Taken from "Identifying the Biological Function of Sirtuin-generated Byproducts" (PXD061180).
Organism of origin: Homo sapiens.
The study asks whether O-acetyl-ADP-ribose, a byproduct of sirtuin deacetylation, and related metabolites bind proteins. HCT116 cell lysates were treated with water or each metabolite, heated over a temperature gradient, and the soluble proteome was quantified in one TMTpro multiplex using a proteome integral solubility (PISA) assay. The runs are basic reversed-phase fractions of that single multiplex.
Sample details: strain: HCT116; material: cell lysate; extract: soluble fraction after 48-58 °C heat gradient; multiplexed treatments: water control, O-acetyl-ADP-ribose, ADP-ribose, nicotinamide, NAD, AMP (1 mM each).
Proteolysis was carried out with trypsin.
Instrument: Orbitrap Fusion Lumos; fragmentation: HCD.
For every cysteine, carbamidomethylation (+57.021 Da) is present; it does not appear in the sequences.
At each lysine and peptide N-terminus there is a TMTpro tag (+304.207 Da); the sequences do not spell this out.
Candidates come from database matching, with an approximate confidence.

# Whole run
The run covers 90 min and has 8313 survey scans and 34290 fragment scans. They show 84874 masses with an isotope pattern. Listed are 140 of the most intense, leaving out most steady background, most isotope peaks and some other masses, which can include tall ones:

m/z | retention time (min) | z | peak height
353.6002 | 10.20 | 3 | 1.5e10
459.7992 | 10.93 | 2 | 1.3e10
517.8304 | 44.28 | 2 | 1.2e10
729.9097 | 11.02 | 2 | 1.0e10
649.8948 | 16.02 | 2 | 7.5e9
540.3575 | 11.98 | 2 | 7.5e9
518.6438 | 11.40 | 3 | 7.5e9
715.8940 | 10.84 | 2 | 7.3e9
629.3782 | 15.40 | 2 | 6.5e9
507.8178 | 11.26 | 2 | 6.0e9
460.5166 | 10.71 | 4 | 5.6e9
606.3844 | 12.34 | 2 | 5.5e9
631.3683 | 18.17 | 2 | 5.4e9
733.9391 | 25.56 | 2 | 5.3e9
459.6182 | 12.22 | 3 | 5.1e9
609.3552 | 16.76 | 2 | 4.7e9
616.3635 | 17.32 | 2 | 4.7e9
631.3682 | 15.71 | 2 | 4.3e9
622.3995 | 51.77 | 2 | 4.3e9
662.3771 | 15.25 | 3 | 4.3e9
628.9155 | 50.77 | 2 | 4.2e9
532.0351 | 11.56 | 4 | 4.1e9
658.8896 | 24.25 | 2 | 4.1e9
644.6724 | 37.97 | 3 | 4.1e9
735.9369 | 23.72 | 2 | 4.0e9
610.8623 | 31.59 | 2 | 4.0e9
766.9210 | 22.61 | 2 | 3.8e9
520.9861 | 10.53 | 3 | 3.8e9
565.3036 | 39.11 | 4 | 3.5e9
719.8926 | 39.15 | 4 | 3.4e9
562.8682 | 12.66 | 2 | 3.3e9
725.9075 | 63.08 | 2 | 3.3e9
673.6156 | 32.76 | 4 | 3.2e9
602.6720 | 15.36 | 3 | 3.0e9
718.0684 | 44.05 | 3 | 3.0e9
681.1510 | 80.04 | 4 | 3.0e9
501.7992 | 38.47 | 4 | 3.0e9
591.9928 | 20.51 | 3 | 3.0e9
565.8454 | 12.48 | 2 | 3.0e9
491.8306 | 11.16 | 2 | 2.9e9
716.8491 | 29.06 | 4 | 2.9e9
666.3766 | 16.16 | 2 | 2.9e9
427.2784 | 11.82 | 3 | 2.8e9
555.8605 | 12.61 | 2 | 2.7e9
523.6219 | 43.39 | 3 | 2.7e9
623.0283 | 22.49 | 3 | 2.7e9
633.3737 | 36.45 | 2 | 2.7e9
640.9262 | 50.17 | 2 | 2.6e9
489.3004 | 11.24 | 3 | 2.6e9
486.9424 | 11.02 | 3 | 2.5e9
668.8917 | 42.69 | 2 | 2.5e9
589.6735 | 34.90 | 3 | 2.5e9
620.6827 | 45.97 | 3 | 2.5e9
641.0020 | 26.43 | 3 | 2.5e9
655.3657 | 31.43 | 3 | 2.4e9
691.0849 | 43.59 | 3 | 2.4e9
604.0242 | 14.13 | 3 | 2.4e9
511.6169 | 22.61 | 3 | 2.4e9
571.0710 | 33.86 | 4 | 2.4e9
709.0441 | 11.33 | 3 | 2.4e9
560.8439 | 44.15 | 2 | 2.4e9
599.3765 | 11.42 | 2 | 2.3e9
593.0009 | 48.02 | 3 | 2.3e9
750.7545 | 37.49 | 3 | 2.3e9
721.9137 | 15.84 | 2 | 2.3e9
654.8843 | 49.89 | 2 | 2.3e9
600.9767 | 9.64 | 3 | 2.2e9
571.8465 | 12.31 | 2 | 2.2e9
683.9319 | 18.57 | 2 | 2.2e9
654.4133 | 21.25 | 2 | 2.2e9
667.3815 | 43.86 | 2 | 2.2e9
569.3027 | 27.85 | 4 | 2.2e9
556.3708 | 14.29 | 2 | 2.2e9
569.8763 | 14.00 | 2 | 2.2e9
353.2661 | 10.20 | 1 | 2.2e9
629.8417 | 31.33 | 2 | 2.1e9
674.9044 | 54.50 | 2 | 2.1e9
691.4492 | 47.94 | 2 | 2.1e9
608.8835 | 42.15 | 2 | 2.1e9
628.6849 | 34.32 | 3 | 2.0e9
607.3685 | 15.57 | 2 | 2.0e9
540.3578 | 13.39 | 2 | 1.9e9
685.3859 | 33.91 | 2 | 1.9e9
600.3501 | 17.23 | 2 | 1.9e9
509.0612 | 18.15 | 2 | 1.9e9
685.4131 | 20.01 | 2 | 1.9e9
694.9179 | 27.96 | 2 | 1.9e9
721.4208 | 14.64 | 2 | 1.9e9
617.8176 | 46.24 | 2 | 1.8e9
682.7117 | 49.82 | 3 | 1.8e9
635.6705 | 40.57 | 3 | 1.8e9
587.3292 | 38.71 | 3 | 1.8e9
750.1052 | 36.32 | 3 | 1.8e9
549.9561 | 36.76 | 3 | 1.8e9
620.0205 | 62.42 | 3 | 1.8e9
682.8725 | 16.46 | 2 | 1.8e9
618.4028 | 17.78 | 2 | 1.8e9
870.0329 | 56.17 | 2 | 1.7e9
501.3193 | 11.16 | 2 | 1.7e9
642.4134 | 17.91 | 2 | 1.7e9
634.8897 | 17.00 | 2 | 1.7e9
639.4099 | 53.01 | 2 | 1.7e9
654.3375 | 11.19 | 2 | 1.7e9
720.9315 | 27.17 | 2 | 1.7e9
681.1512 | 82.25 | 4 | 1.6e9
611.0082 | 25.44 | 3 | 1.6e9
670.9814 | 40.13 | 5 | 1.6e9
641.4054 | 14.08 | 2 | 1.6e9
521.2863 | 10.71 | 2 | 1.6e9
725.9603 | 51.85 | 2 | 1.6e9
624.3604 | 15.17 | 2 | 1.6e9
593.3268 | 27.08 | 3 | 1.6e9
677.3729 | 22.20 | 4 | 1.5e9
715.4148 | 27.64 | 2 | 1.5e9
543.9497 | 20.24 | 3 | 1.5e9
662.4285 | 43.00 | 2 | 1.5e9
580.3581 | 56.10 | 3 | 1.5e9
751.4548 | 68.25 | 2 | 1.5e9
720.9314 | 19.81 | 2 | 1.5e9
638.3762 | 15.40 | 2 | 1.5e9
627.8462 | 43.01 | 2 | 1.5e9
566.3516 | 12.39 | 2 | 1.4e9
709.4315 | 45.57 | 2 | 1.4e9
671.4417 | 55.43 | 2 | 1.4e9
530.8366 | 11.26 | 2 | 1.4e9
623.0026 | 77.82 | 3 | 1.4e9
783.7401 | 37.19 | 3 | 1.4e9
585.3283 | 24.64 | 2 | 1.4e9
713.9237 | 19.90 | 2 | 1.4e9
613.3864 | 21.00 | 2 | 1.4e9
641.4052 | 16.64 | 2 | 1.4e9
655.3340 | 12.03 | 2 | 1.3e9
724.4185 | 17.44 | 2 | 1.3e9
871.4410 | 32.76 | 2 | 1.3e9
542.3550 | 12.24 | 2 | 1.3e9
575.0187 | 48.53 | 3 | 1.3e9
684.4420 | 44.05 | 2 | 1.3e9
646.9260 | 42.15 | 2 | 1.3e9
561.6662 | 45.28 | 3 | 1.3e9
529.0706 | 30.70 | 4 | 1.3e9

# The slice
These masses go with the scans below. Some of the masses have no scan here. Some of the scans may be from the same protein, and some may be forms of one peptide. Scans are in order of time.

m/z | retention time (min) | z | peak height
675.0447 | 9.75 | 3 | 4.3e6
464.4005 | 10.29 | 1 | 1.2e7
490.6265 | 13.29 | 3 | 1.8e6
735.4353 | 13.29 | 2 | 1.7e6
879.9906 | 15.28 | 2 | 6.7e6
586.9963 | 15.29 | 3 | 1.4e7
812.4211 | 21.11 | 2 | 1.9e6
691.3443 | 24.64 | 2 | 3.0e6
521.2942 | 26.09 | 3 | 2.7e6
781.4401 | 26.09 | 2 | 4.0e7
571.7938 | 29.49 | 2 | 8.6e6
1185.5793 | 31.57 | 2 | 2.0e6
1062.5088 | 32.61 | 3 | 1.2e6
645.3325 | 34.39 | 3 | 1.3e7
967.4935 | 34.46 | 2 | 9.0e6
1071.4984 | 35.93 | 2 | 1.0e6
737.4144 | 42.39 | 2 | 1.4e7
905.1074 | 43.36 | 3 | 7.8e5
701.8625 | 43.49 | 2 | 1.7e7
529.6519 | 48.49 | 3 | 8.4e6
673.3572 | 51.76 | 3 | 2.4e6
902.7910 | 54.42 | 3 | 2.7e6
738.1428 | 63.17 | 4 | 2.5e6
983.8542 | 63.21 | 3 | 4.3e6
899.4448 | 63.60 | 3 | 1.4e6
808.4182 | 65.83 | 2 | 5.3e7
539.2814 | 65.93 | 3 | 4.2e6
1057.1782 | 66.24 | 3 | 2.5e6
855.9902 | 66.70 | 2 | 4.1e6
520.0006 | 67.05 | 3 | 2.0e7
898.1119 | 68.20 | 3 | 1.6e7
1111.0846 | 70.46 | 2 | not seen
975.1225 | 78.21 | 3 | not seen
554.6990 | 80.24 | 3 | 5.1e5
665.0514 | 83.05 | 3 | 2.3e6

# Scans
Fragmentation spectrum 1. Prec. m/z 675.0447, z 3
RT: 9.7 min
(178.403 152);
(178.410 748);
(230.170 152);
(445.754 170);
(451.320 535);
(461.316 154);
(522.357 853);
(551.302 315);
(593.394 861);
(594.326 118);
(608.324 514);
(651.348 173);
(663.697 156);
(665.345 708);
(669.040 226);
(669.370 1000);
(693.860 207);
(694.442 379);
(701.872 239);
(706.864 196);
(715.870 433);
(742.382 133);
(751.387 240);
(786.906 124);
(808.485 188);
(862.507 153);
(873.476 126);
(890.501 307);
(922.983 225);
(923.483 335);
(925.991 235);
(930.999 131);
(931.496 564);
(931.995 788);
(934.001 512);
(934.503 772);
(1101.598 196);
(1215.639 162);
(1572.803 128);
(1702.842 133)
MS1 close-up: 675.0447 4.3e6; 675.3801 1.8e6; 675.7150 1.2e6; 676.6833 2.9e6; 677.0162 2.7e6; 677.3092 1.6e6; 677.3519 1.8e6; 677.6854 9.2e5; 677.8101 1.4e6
Assigned peaks:
b6++	445.754
y1	451.320
b1	461.316
y2	522.357
b8++	551.302
y3	593.394
b9++	608.324
b10++	665.345
precursor-H2O+++	669.040
precursor-NH3+++	669.370
y4	694.442
b11-H2O++	706.864
b11++	715.870
b12-H2O++	742.382
b12++	751.387
b13++	786.906
y5	808.485
a6	862.507
b6-NH3	873.476
b6	890.501
b8	1101.598
b9	1215.639
b13	1572.803
Interpretation: RPSASSPNNNTAAK
Posterior probability: 99%
From: Lysine-specific demethylase PHF2 (PHF2, O75151)

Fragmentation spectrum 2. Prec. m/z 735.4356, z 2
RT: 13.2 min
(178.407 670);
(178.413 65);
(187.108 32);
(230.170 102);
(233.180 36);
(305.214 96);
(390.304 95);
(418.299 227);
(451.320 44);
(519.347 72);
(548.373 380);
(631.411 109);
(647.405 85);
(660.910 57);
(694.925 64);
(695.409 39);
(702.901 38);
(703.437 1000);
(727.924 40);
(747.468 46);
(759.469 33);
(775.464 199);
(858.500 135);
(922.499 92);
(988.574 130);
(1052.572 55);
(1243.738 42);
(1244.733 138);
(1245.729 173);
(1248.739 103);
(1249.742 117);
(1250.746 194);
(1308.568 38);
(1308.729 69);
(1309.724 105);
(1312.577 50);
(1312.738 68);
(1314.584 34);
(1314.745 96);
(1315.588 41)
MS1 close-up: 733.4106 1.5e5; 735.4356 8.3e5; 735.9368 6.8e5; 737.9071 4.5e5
Assigned peaks:
whole tag	305.214
a1	390.304
b1	418.299
y1	451.320
b2	519.347
y2	548.373
y3-CH4SO	631.411
b3	647.405
y3	695.409
precursor-CH4SO++	703.437
a4	747.468
y4-CH4SO	759.469
b4	775.464
b5-CH4SO	858.500
b5	922.499
y6-CH4SO	988.574
y6	1052.572
Interpretation: ITQQM[Oxidation]PK
Posterior probability: 99%
From: Vigilin (HDLBP, Q00341)

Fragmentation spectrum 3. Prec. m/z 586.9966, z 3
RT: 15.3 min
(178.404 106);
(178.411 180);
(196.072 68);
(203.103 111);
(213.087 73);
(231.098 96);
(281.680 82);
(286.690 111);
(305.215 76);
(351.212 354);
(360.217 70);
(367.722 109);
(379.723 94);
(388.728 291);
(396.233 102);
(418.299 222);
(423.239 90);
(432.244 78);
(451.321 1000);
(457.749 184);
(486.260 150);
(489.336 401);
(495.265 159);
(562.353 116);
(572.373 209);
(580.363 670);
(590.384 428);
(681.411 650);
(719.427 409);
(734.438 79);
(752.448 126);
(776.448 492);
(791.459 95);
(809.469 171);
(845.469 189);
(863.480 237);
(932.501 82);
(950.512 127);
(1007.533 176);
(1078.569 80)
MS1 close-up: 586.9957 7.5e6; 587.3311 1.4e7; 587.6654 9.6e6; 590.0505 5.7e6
Assigned peaks:
int(TE-CO)	203.103
int(TE-H2O)	213.087
int(TE)	231.098
y2-H2O++	281.680
whole tag	305.215
y4-H2O++	367.722
y5-H2O++	396.233
b1	418.299
y1	451.321
b2	489.336
y2-H2O	562.353
b3-H2O	572.373
y2	580.363
b3	590.384
y3	681.411
b4	719.427
y4-H2O	734.438
y4	752.448
b5	776.448
y5-H2O	791.459
y5	809.469
b6-H2O	845.469
b6	863.480
b7-H2O	932.501
b7	950.512
b8	1007.533
b9	1078.569
Interpretation: LATEGSSGATEK
Posterior probability: 99%
From: BSD domain-containing protein 1 (BSDC1, Q9NW68)

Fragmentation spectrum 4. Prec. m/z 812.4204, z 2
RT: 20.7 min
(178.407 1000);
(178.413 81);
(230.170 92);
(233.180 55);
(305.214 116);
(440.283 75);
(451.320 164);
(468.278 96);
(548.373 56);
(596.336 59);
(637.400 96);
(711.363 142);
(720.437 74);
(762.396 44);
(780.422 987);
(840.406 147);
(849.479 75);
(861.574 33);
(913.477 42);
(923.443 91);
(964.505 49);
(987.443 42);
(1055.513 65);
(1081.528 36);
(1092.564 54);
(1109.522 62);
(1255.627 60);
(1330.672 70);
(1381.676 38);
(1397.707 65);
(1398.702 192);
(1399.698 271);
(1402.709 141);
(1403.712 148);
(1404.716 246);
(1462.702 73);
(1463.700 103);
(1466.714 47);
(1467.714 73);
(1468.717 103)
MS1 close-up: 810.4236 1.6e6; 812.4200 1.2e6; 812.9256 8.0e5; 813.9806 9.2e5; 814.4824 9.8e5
Assigned peaks:
whole tag	305.214
a1	440.283
y1	451.320
b1	468.278
b2	596.336
y2	637.400
b3	711.363
y3-CH4SO	720.437
precursor-CH4SO++	780.422
b4	840.406
y4-CH4SO	849.479
y4	913.477
b5-CH4SO	923.443
y5-CH4SO	964.505
b5	987.443
y6-CH4SO	1092.564
b6-CH4SO	1109.522
Interpretation: YQDEM[Oxidation]WK
Posterior probability: 99%
From: Extracellular matrix organizing protein FRAS1 (FRAS1, Q86XX4)

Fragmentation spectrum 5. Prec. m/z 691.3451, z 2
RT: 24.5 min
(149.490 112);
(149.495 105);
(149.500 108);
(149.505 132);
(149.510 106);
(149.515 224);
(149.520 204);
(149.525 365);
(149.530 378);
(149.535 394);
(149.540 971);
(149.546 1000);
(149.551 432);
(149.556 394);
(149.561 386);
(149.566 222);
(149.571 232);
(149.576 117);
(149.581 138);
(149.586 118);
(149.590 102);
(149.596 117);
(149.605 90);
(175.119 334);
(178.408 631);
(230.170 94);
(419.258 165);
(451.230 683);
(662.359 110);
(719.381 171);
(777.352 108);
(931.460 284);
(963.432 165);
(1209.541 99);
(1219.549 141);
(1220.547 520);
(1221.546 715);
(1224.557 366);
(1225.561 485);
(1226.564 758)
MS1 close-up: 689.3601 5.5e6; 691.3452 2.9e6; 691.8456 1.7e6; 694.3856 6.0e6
Assigned peaks:
y1	175.119
b1	419.258
y3	451.230
b3	662.359
b4	719.381
y7	777.352
b6	931.460
y8	963.432
Interpretation: NWGGPDFER
Posterior probability: 99%
From: Coiled-coil domain-containing protein 9 (CCDC9, Q9Y3X0)

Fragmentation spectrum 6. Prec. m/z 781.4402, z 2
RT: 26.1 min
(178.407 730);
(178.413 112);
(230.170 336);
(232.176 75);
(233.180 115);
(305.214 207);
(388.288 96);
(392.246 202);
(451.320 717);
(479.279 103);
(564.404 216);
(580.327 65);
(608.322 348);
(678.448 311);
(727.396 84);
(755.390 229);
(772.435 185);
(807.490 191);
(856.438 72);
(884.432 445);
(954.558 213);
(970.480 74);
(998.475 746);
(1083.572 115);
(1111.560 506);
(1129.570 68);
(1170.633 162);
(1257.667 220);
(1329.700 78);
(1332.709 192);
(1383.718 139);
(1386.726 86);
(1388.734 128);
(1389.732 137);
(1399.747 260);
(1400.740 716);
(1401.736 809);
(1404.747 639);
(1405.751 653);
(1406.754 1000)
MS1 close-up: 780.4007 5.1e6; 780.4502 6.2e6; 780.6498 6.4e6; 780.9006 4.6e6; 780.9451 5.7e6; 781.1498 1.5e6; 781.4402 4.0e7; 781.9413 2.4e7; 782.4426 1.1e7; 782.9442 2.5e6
Assigned peaks:
whole tag	305.214
b1	392.246
y1	451.320
b2	479.279
y2	564.404
a3	580.327
b3	608.322
y3	678.448
a4	727.396
b4	755.390
precursor-H2O++	772.435
y4	807.490
a5	856.438
b5	884.432
y5	954.558
a6	970.480
b6	998.475
a7	1083.572
b7	1111.560
y7	1170.633
Interpretation: SSEFENIK
Posterior probability: 99%
From: Protein disulfide-isomerase A5 (PDIA5, Q14554)

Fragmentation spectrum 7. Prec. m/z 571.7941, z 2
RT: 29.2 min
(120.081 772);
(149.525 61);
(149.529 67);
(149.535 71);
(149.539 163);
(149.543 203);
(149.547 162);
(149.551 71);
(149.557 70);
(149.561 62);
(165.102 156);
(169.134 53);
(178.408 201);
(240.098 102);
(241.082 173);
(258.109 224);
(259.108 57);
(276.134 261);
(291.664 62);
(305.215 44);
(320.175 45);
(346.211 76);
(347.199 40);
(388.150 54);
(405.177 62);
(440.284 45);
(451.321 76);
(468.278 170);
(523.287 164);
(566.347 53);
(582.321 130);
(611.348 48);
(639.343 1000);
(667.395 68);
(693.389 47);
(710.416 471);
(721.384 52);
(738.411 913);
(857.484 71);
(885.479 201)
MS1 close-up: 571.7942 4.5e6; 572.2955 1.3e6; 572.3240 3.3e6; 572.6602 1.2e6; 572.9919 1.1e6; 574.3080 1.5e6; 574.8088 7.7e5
Assigned peaks: none made
Interpretation: unknown

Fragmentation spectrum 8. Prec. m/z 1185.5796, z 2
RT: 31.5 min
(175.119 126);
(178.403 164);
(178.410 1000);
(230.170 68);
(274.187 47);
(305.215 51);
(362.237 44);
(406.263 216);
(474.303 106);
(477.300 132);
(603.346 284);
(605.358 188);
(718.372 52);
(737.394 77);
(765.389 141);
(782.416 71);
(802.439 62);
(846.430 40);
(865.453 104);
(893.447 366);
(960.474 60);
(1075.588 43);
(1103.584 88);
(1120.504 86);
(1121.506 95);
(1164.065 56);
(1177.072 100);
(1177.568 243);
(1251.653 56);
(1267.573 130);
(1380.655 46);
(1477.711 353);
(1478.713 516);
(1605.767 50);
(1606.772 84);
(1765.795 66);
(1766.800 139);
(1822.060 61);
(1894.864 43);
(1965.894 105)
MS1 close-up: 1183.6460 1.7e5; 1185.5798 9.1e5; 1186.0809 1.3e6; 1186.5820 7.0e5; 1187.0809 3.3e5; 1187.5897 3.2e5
Assigned peaks:
y1	175.119
y2	274.187
whole tag	305.215
b1	406.263
y4	474.303
b2	477.300
y5	603.346
b3	605.358
y6	718.372
a4	737.394
b4	765.389
y7	846.430
a5	865.453
b5	893.447
y8	960.474
a7	1075.588
b7	1103.584
y9	1120.504
y9 isotope	1121.506
precursor-NH3++	1177.072
precursor-NH3++ isotope	1177.568
y10	1267.573
y11	1380.655
y12	1477.711
y12 isotope	1478.713
y13	1605.767
y13 isotope	1606.772
y14	1765.795
y14 isotope	1766.800
Interpretation: TAQCQPLFCNQDETVVR
Posterior probability: 99%
From: Extracellular matrix organizing protein FRAS1 (FRAS1, Q86XX4)

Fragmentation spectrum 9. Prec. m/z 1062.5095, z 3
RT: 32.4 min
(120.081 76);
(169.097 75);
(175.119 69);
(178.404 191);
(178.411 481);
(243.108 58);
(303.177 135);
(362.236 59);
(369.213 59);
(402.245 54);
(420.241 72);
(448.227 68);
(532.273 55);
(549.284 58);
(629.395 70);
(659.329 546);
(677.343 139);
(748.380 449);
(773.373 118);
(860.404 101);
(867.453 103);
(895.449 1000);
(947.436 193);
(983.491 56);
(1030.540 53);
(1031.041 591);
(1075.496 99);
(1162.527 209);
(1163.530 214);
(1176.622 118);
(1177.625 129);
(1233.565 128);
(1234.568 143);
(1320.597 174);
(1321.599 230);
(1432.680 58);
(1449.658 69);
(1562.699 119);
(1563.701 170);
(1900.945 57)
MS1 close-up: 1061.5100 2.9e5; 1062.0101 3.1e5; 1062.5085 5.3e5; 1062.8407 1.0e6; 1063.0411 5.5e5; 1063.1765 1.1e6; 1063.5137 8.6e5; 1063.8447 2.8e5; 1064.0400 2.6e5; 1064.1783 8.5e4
Assigned peaks:
imm F	120.081
int(PA)	169.097
y1	175.119
int(NQ)	243.108
y2	303.177
int(PALS)	369.213
y3	402.245
b1	420.241
b2	549.284
y5	659.329
b3	677.343
b4	748.380
y6	773.373
y7	860.404
a5	867.453
b5	895.449
y8	947.436
y9	1075.496
y10	1162.527
y10 isotope	1163.530
b8	1176.622
b8 isotope	1177.625
y11	1233.565
y11 isotope	1234.568
y12	1320.597
y12 isotope	1321.599
y14	1562.699
y14 isotope	1563.701
Interpretation: DEQAFPALSSSSVNQSASQSSNPCVQR
Posterior probability: 99%
From: OTU domain-containing protein 4 (OTUD4, Q01804)

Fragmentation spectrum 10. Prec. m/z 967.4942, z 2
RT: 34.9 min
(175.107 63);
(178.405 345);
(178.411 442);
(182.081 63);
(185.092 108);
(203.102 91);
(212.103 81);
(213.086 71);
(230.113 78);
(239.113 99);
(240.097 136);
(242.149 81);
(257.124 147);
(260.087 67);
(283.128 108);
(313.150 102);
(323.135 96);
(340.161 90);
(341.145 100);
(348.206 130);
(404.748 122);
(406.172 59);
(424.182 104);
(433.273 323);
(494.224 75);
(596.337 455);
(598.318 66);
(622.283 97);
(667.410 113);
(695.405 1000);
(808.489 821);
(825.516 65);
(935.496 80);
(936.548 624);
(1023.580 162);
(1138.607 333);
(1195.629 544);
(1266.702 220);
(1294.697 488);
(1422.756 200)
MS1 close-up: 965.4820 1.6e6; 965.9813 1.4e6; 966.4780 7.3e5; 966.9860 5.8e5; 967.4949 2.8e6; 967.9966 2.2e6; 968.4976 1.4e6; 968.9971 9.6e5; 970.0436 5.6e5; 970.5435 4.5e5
Assigned peaks:
int(TT-CO)	175.107
y1	182.081
int(TT-H2O)	185.092
int(TT)	203.102
int(QT-H2O)	212.103
int(QT)	230.113
int(LQ)	242.149
int(QQ)	257.124
int(SDG)	260.087
y2	283.128
b1	433.273
y4-H2O	494.224
b2	596.337
y5-H2O	622.283
a3	667.410
b3	695.405
b4	808.489
b5	936.548
b6	1023.580
b7	1138.607
b8	1195.629
a9	1266.702
b9	1294.697
b10	1422.756
Interpretation: QYVLQSDGVQQTTY
Posterior probability: 99%
From: All trans-polyprenyl-diphosphate synthase PDSS1 (PDSS1, Q5T2R2)

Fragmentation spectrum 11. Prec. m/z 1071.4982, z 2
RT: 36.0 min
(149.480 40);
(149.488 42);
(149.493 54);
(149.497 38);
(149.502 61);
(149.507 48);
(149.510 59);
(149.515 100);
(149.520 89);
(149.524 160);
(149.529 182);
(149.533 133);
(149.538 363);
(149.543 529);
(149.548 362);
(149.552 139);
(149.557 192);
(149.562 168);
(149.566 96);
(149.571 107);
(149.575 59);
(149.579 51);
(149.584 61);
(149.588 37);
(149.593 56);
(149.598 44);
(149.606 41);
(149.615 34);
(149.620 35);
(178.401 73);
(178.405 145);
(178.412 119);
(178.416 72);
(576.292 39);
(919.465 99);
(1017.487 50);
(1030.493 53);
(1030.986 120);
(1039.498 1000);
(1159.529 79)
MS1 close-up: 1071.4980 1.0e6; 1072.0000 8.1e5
Assigned peaks: none made
Interpretation: unidentified

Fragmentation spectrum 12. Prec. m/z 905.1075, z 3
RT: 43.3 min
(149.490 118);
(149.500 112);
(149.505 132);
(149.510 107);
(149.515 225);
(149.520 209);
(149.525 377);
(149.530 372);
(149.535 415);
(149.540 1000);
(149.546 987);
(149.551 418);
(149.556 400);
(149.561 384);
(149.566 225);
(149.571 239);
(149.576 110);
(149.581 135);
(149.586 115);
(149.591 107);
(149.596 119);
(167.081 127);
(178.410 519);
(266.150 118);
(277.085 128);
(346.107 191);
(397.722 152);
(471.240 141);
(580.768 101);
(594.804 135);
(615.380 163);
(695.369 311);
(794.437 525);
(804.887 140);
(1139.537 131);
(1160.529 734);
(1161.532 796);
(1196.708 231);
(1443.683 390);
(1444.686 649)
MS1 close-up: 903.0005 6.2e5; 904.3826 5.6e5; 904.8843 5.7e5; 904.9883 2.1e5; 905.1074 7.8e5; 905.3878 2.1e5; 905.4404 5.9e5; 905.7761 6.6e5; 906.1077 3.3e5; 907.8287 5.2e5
Assigned peaks:
y11++	580.768
b3	695.369
b4	794.437
b7-H2O	1139.537
y11	1160.529
y11 isotope	1161.532
y14	1443.683
y14 isotope	1444.686
Interpretation: ENFVM[Oxidation]ESLPSVPSTEGNSQQGR
Posterior probability: 60%
From: InaD-like protein (PATJ, Q8NI35), if the peptide is right

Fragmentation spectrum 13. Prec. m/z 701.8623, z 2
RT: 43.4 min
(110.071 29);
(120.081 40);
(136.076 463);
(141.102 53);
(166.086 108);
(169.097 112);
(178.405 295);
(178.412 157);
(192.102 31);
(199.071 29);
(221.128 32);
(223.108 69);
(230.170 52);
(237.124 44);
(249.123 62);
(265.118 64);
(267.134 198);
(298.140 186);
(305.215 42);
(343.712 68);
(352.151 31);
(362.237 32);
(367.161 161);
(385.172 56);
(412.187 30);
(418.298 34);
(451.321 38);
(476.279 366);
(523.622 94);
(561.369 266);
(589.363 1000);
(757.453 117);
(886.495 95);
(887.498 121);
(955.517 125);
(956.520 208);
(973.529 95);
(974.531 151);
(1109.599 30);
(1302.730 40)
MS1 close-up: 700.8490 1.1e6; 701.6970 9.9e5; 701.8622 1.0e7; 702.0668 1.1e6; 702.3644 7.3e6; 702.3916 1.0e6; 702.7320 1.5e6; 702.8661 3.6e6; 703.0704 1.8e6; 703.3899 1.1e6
Assigned peaks:
imm F	120.081
imm Y	136.076
int(PA-CO)	141.102
y1	166.086
int(PA)	169.097
int(YT-CO)	237.124
y2-H2O	249.123
int(YT)	265.118
y2	267.134
int(PAE)	298.140
whole tag	305.215
int(SYT)	352.151
b1	362.237
int(PAES)	385.172
y3-H2O	412.187
b2	476.279
a3	561.369
b3	589.363
b5	757.453
b6	886.495
b7-H2O	955.517
b7	973.529
Interpretation: GNIPAESYTF
Posterior probability: 99%
From: 26S proteasome non-ATPase regulatory subunit 8 (PSMD8, P48556)

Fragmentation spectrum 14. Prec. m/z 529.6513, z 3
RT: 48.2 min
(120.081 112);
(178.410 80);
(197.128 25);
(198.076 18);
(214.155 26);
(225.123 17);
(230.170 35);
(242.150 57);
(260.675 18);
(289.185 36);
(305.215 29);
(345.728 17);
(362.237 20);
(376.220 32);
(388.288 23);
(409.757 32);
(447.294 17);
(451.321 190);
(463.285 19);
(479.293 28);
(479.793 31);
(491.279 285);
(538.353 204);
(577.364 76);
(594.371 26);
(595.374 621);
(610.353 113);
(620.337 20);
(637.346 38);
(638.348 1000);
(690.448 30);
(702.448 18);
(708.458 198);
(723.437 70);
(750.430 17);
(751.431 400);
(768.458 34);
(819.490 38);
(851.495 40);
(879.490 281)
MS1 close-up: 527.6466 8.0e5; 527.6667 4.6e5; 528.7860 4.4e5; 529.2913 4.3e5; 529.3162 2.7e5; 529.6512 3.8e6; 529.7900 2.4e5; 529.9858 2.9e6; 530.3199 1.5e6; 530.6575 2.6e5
Assigned peaks:
imm F	120.081
int(LQ-CO)	214.155
int(LQ)	242.150
y2-H2O++	260.675
y3-H2O++	289.185
whole tag	305.215
y4-H2O++	345.728
b1	362.237
y5-H2O++	409.757
y1	451.321
a2	463.285
b2	491.279
y2	538.353
y3-H2O	577.364
y3	595.374
a3	610.353
b3-H2O	620.337
b3	638.348
y4-H2O	690.448
y4	708.458
a4	723.437
b4	751.431
y5-NH3	819.490
a5	851.495
b5	879.490
Interpretation: GEFLQLGSK
Posterior probability: 99%
From: All trans-polyprenyl-diphosphate synthase PDSS1 (PDSS1, Q5T2R2)

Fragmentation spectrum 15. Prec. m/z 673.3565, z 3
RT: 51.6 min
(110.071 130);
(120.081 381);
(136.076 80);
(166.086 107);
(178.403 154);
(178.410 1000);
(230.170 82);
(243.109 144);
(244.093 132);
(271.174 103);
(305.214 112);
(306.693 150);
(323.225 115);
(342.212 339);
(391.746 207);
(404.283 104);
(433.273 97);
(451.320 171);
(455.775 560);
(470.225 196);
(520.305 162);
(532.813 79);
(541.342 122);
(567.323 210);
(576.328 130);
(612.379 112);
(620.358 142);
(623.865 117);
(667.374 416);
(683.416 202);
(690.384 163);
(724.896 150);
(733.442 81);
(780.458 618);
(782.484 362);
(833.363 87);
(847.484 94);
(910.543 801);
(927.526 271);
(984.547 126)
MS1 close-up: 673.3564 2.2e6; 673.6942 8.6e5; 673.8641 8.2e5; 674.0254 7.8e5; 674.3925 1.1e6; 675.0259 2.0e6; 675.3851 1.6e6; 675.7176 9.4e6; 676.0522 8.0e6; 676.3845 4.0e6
Assigned peaks:
imm H	110.071
imm F	120.081
y1	166.086
b2++	271.174
whole tag	305.214
b3++	306.693
b4++	342.212
b5++	391.746
b1	404.283
b6++	455.775
int(PGSLD)	470.225
b8++	532.813
b2	541.342
b9-H2O++	567.323
b9++	576.328
b3	612.379
b10-H2O++	623.865
b4	683.416
b11++	690.384
b12-H2O++	724.896
b5	782.484
b6	910.543
Interpretation: VHAAVQPGSLDSESGIF
Posterior probability: 99%
From: Pleiotropic regulator 1 (PLRG1, O43660)

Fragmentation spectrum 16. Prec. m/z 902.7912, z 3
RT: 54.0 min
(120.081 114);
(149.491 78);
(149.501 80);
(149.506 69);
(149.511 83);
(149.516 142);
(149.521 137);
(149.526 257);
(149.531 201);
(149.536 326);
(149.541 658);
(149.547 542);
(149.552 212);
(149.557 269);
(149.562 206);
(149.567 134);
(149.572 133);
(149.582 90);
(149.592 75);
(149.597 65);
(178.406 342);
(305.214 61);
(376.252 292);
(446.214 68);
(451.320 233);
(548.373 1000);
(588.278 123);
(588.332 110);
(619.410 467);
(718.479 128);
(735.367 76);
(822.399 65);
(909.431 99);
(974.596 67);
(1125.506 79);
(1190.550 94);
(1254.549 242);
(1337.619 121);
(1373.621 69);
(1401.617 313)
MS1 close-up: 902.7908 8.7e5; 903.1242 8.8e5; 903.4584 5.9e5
Assigned peaks:
imm F	120.081
whole tag	305.214
b1	376.252
y1	451.320
y2	548.373
int(PSFGAQ)	588.278
b3	588.332
y3	619.410
y4	718.479
b4	735.367
b5	822.399
b6	909.431
y7	974.596
b8	1125.506
b9-CH4SO	1190.550
b9	1254.549
b10-CH4SO	1337.619
a10	1373.621
b10	1401.617
Interpretation: APDM[Oxidation]SSSEEFPSFGAQVAPK
Posterior probability: 99%
From: Vigilin (HDLBP, Q00341)

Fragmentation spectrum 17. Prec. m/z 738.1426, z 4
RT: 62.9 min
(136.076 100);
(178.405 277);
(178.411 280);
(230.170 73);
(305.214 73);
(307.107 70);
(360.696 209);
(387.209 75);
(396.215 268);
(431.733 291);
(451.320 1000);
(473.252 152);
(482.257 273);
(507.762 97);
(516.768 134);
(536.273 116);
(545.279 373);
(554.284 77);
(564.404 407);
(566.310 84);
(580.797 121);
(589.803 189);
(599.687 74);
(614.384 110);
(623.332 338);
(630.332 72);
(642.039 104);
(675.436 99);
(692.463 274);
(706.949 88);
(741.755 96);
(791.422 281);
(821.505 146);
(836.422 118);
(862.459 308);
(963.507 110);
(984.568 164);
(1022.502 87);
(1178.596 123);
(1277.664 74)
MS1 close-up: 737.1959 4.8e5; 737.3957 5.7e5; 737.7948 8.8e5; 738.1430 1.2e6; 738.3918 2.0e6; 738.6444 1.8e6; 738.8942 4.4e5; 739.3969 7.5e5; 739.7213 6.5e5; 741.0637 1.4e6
Assigned peaks:
imm Y	136.076
whole tag	305.214
y1	451.320
y2	564.404
b3	566.310
b4	623.332
y3-NH3	675.436
y3	692.463
b6	791.422
y4	821.505
b7	862.459
b8	963.507
y5	984.568
b11	1178.596
b12	1277.664
Interpretation: SSSGPAATSGAVLQAATGM[Oxidation]YEQLK
Posterior probability: 99%
From: 26S proteasome non-ATPase regulatory subunit 8 (PSMD8, P48556)

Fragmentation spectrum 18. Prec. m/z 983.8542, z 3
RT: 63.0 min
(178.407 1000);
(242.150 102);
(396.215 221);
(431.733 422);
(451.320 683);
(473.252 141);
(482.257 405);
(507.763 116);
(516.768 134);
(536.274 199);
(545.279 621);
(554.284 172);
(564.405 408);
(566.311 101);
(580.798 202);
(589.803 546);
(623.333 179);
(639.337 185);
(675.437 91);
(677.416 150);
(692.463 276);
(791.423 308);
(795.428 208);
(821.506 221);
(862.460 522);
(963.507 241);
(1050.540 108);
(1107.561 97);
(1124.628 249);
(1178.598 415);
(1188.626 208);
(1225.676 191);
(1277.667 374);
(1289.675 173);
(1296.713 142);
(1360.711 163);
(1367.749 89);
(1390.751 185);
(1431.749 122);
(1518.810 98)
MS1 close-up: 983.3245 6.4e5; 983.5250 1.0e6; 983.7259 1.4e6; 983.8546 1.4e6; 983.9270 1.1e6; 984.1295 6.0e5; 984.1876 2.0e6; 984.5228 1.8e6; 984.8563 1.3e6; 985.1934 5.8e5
Same neutral mass as scan 17, at another charge and at about the same time. Shared peaks include that scan's b7, b8, b11, b12, y1, y2, y3 and y4.
Assigned peaks:
int(LQ)	242.150
y1	451.320
y2	564.405
b3	566.311
b4	623.333
y3-NH3	675.437
y3	692.463
b6	791.423
y4	821.506
b7	862.460
b8	963.507
b9	1050.540
b10	1107.561
y7-CH4SO	1124.628
b11	1178.598
y7	1188.626
y8-CH4SO	1225.676
b12	1277.667
y8	1289.675
y9-CH4SO	1296.713
y9	1360.711
y10-CH4SO	1367.749
b13	1390.751
y10	1431.749
b14	1518.810
Interpretation: SSSGPAATSGAVLQAATGM[Oxidation]YEQLK
Posterior probability: 99%
From: 26S proteasome non-ATPase regulatory subunit 8 (PSMD8, P48556)

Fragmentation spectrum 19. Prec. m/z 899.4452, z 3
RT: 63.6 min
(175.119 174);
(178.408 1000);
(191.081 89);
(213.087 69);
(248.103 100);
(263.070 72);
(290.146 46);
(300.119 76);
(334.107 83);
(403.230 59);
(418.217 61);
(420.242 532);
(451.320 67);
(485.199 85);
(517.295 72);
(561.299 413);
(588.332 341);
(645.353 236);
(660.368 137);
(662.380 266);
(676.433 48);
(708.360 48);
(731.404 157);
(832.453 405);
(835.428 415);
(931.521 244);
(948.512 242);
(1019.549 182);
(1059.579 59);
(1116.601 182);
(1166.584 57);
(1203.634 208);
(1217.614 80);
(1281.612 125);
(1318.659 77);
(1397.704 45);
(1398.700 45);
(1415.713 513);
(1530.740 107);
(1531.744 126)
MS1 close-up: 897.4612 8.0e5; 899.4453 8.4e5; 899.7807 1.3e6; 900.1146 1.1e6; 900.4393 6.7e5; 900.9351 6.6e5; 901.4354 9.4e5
Assigned peaks:
y1	175.119
int(DP)	213.087
int(GW[Trp->Kynurenin])	248.103
int(M[Oxidation]D)	263.070
y2	290.146
int(PDS)	300.119
int(AM[Oxidation]D)	334.107
y3	403.230
b1	420.242
int(PDSGQ)	485.199
b2	517.295
y5	561.299
b3	588.332
b4	645.353
y6	660.368
y14++	708.360
y7	731.404
y8	832.453
b5	835.428
y9	931.521
b6	948.512
b7	1019.549
y10	1059.579
y11	1116.601
b8	1166.584
y12	1203.634
b9-CH4SO	1217.614
b9	1281.612
y13	1318.659
y14-H2O	1397.704
y14-H2O isotope	1398.700
y14	1415.713
y15	1530.740
y15 isotope	1531.744
Interpretation: DPAGW[Trp->Kynurenin]LAM[Oxidation]DPDSGQVTAVGTLDR
Posterior probability: 90%
From: Cadherin-3 (CDH3, P22223)

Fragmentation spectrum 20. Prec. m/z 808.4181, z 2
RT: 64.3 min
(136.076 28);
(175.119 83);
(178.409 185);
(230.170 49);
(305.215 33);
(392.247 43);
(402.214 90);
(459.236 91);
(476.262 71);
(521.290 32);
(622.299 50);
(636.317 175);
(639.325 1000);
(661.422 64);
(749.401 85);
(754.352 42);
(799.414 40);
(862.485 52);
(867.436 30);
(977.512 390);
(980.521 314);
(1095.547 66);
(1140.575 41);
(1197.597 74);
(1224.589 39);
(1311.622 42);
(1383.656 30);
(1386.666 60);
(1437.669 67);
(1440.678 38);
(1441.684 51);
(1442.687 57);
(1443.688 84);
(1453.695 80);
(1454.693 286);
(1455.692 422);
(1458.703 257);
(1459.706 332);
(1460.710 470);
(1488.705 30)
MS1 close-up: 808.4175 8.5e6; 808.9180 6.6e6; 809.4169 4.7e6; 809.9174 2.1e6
Assigned peaks:
imm Y	136.076
y1	175.119
whole tag	305.215
b1	392.247
y3-NH3	402.214
y4-NH3	459.236
y4	476.262
b2	521.290
y5-NH3	622.299
b3	636.317
y5	639.325
b4	749.401
y6	754.352
precursor-H2O++	799.414
b5	862.485
y7	867.436
b6	977.512
y8	980.521
y9	1095.547
b7	1140.575
b8	1197.597
y10	1224.589
Interpretation: SEDLLDYGPFR
Posterior probability: 99%
From: Dolichyl-diphosphooligosaccharide--protein glycosyltransferase subunit 1 (RPN1, P04843)

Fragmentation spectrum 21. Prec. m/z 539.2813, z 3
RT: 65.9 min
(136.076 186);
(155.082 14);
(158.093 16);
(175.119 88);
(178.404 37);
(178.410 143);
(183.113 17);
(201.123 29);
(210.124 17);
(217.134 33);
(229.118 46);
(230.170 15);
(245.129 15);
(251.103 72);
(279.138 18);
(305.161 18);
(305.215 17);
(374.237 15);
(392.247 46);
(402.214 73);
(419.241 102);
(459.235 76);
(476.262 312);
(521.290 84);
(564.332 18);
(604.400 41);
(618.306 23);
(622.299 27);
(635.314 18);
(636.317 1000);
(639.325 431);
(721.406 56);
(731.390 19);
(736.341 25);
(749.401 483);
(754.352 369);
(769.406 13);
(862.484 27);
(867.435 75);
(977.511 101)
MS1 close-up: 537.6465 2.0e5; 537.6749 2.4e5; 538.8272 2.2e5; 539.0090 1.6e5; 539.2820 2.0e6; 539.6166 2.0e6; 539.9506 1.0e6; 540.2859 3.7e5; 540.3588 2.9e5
Same neutral mass as scan 20, at another charge, but 2 min later. The peaks in common include scan 20's b4, b5, b6, y1, y4, y5, y6 and y7.
Assigned peaks:
imm Y	136.076
int(GP)	155.082
y1-NH3	158.093
y1	175.119
int(DL-CO)	201.123
y3++	210.124
int(PF-CO)	217.134
int(DL)	229.118
int(PF)	245.129
y2-NH3	305.161
whole tag	305.215
b1	392.247
y3-NH3	402.214
y3	419.241
y4-NH3	459.235
y4	476.262
b2	521.290
b3-H2O	618.306
y5-NH3	622.299
b3	636.317
y5	639.325
a4	721.406
b4-H2O	731.390
y6-H2O	736.341
b4	749.401
y6	754.352
b5	862.484
y7	867.435
b6	977.511
Interpretation: SEDLLDYGPFR
Posterior probability: 99%
From: Dolichyl-diphosphooligosaccharide--protein glycosyltransferase subunit 1 (RPN1, P04843)

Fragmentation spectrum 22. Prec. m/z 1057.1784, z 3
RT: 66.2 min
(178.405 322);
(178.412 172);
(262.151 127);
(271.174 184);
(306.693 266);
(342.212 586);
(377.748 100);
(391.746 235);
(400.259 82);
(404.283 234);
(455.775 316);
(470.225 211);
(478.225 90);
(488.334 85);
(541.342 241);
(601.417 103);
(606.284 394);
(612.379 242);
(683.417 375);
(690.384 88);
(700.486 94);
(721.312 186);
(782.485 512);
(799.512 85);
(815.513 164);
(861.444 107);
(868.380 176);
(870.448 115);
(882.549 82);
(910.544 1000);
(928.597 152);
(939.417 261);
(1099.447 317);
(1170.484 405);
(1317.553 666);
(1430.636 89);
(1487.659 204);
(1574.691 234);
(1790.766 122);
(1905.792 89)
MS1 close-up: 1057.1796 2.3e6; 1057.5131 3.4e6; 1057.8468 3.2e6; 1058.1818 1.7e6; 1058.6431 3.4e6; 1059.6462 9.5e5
Against scan 15, this peptide measures about 1151.47 Da heavier. Shared peaks include scan 15's b3++, b4, b4++, b5, b5++, b6, b6++ and b11++. Moved by the same mass: scan 15's y1 to 1317.553 (y11 here).
Assigned peaks:
y2	262.151
b2++	271.174
b3++	306.693
b4++	342.212
b5++	391.746
b1	404.283
b6++	455.775
int(PGSLD)	470.225
y4	478.225
b2	541.342
y5	606.284
b3	612.379
b4	683.417
b11++	690.384
y6	721.312
b5	782.485
b15-H2O++	861.444
y7	868.380
b15++	870.448
a6	882.549
b6	910.544
y8	939.417
y9	1099.447
y10	1170.484
y11	1317.553
y12	1430.636
y13	1487.659
y14	1574.691
y16	1790.766
y17	1905.792
Interpretation: VHAAVQPGSLDSESGIFACAFDQSESR
Posterior probability: 99%
From: Pleiotropic regulator 1 (PLRG1, O43660)

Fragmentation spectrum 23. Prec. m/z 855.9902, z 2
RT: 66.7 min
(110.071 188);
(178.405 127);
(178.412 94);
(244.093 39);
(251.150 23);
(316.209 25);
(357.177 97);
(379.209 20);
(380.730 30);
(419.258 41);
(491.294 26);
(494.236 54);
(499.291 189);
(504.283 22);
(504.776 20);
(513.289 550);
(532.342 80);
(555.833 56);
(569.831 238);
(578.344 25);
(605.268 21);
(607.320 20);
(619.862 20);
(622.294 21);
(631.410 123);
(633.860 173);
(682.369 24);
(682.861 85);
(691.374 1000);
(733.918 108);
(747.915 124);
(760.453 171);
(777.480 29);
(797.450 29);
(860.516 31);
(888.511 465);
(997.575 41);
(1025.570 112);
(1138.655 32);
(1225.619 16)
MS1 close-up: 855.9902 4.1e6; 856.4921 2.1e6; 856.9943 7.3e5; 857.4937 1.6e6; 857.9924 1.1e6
Assigned peaks:
imm H	110.071
int(QD)	244.093
int(HI)	251.150
int(VEQ)	357.177
int(QHI)	379.209
b1	419.258
int(VEQH)	494.236
b6-H2O++	504.283
b6-NH3++	504.776
b6++	513.289
b2	532.342
b7++	569.831
b3	631.410
b8++	633.860
b9-H2O++	682.369
b9-NH3++	682.861
b9++	691.374
b10++	747.915
b4	760.453
b11++	797.450
a5	860.516
b5	888.511
a6	997.575
b6	1025.570
b7	1138.655
Interpretation: NLVEQHIQDIVV
Posterior probability: 99%
From: Dolichyl-diphosphooligosaccharide--protein glycosyltransferase subunit 1 (RPN1, P04843)

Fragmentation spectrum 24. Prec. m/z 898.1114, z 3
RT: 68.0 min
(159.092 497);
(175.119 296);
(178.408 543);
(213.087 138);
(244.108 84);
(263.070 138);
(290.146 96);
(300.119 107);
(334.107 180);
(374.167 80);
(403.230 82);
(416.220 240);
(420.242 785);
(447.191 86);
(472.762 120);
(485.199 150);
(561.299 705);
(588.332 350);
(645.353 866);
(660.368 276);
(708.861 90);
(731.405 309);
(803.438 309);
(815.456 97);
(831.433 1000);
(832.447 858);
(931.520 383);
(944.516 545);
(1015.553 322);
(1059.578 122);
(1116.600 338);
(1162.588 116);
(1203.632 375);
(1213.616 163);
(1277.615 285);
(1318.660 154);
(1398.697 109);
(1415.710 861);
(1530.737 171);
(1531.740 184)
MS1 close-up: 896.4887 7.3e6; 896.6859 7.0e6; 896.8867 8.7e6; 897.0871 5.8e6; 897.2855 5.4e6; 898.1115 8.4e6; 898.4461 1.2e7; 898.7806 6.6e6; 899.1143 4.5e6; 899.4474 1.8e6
Relative to scan 19, the neutral mass is about 4.00 Da lighter. Recurring here: scan 19's y8, y9, y10, y11, y12, y13, y14 and y15. Moved by the same mass: scan 19's b5 to 831.433, b6 to 944.516, b7 to 1015.553, b8 to 1162.588, b9 to 1277.615.
Assigned peaks:
imm W	159.092
y1	175.119
int(DP)	213.087
int(GW)	244.108
int(M[Oxidation]D)	263.070
y2	290.146
int(PDS)	300.119
int(AM[Oxidation]D)	334.107
y3	403.230
b1	420.242
int(LAM[Oxidation]D)	447.191
int(PDSGQ)	485.199
y5	561.299
b3	588.332
b4	645.353
y6	660.368
y7	731.405
a5	803.438
b5	831.433
y8	832.447
y9	931.520
b6	944.516
b7	1015.553
y10	1059.578
y11	1116.600
b8	1162.588
y12	1203.632
b9-CH4SO	1213.616
b9	1277.615
y13	1318.660
y14-NH3	1398.697
y14	1415.710
y15	1530.737
y15 isotope	1531.740
Interpretation: DPAGWLAM[Oxidation]DPDSGQVTAVGTLDR
Posterior probability: 99%
From: Cadherin-3 (CDH3, P22223)

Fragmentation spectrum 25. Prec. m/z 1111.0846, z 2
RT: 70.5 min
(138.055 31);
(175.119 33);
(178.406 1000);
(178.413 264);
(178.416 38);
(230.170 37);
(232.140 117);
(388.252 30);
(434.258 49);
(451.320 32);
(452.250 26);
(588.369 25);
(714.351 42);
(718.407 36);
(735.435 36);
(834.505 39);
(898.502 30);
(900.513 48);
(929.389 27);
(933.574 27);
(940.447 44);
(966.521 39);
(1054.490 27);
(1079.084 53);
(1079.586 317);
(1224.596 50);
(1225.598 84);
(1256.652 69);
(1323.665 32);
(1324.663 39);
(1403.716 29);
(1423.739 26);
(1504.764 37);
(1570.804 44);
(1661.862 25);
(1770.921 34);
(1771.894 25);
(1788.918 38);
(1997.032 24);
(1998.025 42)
Assigned peaks:
y1	175.119
y2	232.140
b1	452.250
b3-CH4SO	588.369
y8	714.351
b4-CH4SO	735.435
b5-CH4SO	834.505
b5	898.502
b6-CH4SO	933.574
y10	940.447
y11	1054.490
precursor-CH4SO++	1079.084
y13	1224.596
y14	1323.665
y14 isotope	1324.663
Interpretation: M[Oxidation]SIFVVGINPEGPAAADGR
Posterior probability: 90%
From: InaD-like protein (PATJ, Q8NI35)

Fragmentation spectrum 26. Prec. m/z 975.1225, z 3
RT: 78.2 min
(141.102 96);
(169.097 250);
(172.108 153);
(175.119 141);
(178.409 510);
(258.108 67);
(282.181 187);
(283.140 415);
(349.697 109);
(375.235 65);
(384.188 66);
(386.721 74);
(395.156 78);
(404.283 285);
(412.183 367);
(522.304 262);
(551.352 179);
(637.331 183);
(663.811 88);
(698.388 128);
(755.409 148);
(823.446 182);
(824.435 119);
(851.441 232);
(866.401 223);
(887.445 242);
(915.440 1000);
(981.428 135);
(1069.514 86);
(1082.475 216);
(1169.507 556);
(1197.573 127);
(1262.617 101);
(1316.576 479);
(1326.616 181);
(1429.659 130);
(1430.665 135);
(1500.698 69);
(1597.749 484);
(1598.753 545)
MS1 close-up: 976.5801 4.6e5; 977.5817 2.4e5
Assigned peaks:
int(PA-CO)	141.102
int(PA)	169.097
y1	175.119
int(QE)	258.108
int(PAL)	282.181
int(PGQ)	283.140
y3	375.235
b1	404.283
int(PGQE)	412.183
y4	522.304
b2	551.352
y5	637.331
b3	698.388
b4	755.409
b5-CH4SO	851.441
y7	866.401
a5	887.445
b5	915.440
y8	981.428
b7	1069.514
y9	1082.475
y10	1169.507
b8	1197.573
b9-CH4SO	1262.617
y11	1316.576
b9	1326.616
y12	1429.659
y12 isotope	1430.665
y13	1500.698
y14	1597.749
y14 isotope	1598.753
Interpretation: VFM[Oxidation]GCPGQEPALFSTDNDDFTVR
Posterior probability: 99%
From: Cadherin-3 (CDH3, P22223)

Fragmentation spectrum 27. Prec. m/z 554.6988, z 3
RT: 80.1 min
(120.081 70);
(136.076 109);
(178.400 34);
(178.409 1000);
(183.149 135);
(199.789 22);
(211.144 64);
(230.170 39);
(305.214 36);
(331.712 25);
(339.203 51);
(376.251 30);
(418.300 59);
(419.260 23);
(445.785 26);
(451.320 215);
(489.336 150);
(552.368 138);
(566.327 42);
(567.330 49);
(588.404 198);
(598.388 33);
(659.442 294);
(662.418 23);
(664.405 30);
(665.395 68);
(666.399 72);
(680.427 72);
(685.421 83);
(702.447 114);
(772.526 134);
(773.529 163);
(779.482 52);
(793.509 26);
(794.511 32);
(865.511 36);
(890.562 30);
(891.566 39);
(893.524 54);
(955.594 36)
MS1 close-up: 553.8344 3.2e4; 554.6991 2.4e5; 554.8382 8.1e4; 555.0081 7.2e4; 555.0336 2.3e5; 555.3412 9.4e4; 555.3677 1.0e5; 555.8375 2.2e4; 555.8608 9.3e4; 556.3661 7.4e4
Assigned peaks:
whole tag	305.214
y3-H2O++	331.712
int(PLQ)	339.203
b1	418.300
y5++	445.785
y1	451.320
b2	489.336
y2	552.368
b3	588.404
b4	659.442
y3-H2O	662.418
y3	680.427
b5	772.526
y4	793.509
y5	890.562
Interpretation: LAVALPLQTK
Posterior probability: 99%
From: Pleiotropic regulator 1 (PLRG1, O43660)

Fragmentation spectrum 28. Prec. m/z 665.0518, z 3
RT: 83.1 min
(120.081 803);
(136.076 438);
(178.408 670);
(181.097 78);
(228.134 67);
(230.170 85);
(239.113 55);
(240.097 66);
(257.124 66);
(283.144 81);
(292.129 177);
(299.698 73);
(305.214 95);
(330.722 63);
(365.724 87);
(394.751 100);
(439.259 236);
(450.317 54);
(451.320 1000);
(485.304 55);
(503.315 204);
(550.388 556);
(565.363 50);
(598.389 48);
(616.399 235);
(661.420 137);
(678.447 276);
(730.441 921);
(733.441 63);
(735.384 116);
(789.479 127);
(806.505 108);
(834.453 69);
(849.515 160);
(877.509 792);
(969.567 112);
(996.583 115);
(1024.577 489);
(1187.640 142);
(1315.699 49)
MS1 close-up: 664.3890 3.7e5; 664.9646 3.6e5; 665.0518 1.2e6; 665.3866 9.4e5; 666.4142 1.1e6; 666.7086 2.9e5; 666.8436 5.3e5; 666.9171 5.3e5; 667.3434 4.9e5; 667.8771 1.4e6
Assigned peaks:
imm F	120.081
imm Y	136.076
int(LN)	228.134
int(QQ)	257.124
int(YQ)	292.129
whole tag	305.214
y1	451.320
b2-H2O	485.304
b2	503.315
y2	550.388
b3-H2O	598.389
b3	616.399
y3-NH3	661.420
y3	678.447
b4	730.441
y4-NH3	789.479
y4	806.505
a5	849.515
b5	877.509
y5	969.567
a6	996.583
b6	1024.577
b7	1187.640
b8	1315.699
Interpretation: PTLNFFYQQVK
Posterior probability: 99%
From: Focal adhesion kinase 1 (PTK2, Q05397)

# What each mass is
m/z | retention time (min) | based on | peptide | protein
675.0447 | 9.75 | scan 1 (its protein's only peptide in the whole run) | RPSASSPNNNTAAK | PHF2 (rests on one peptide)
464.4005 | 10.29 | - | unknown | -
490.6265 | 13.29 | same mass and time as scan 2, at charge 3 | ITQQM[Oxidation]PK | HDLBP
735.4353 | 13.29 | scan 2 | ITQQM[Oxidation]PK | HDLBP
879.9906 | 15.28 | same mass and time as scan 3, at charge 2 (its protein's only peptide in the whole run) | LATEGSSGATEK | BSDC1 (rests on one peptide)
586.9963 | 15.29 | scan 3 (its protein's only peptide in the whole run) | LATEGSSGATEK | BSDC1 (rests on one peptide)
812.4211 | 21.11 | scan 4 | YQDEM[Oxidation]WK | FRAS1
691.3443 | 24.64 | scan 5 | NWGGPDFER | CCDC9
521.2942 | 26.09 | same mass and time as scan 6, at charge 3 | SSEFENIK | PDIA5
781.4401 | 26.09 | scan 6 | SSEFENIK | PDIA5
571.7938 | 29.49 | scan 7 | unknown | -
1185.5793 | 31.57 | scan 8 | TAQCQPLFCNQDETVVR | FRAS1
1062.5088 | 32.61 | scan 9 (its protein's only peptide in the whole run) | DEQAFPALSSSSVNQSASQSSNPCVQR | OTUD4 (rests on one peptide)
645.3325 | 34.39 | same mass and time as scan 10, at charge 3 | QYVLQSDGVQQTTY | PDSS1
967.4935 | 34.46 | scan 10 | QYVLQSDGVQQTTY | PDSS1
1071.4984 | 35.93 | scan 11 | unknown | -
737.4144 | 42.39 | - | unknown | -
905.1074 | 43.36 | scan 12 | ENFVM[Oxidation]ESLPSVPSTEGNSQQGR (uncertain) | PATJ, if the peptide is right
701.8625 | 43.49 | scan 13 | GNIPAESYTF | PSMD8
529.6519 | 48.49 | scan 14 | GEFLQLGSK | PDSS1
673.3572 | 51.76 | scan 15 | VHAAVQPGSLDSESGIF | PLRG1
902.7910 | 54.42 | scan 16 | APDM[Oxidation]SSSEEFPSFGAQVAPK | HDLBP
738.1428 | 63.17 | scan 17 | SSSGPAATSGAVLQAATGM[Oxidation]YEQLK | PSMD8
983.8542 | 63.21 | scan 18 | SSSGPAATSGAVLQAATGM[Oxidation]YEQLK | PSMD8
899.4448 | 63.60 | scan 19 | DPAGW[Trp->Kynurenin]LAM[Oxidation]DPDSGQVTAVGTLDR | CDH3
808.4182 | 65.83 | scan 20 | SEDLLDYGPFR | RPN1
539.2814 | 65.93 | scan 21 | SEDLLDYGPFR | RPN1
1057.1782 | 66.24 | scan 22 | VHAAVQPGSLDSESGIFACAFDQSESR | PLRG1
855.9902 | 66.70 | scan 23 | NLVEQHIQDIVV | RPN1
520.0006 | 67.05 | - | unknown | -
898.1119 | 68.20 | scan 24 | DPAGWLAM[Oxidation]DPDSGQVTAVGTLDR | CDH3
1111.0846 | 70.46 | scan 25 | M[Oxidation]SIFVVGINPEGPAAADGR | PATJ
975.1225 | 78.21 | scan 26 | VFM[Oxidation]GCPGQEPALFSTDNDDFTVR | CDH3
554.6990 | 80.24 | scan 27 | LAVALPLQTK | PLRG1
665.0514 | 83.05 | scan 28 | PTLNFFYQQVK | PTK2

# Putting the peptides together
- Scans 2 and 16: 2 peptides of Vigilin (HDLBP, Q00341). These scans cover residues 390-396 and 1241-1260 of its 1268 residues.
- Scans 4 and 8: 2 peptides of Extracellular matrix organizing protein FRAS1 (FRAS1, Q86XX4). These scans cover residues 191-207 and 293-299 of its 4008 residues.
- Scans 10 and 14: 2 peptides of All trans-polyprenyl-diphosphate synthase PDSS1 (PDSS1, Q5T2R2). These scans cover residues 241-249 and 365-378 of its 415 residues.
- Scans 13, 17 and 18: 2 peptides of 26S proteasome non-ATPase regulatory subunit 8 (PSMD8, P48556). These scans cover residues 76-99 and 249-258 of its 350 residues.
- Scans 15, 22 and 27: 3 peptides of Pleiotropic regulator 1 (PLRG1, O43660). These scans cover residues 126-135 and 450-476 of its 514 residues.
- Scans 19, 24 and 26: 2 peptides of Cadherin-3 (CDH3, P22223). These scans cover residues 54-76 and 481-503 of its 829 residues.
- Scans 20, 21 and 23: 2 peptides of Dolichyl-diphosphooligosaccharide--protein glycosyltransferase subunit 1 (RPN1, P04843). These scans cover residues 194-204 and 415-426 of its 607 residues.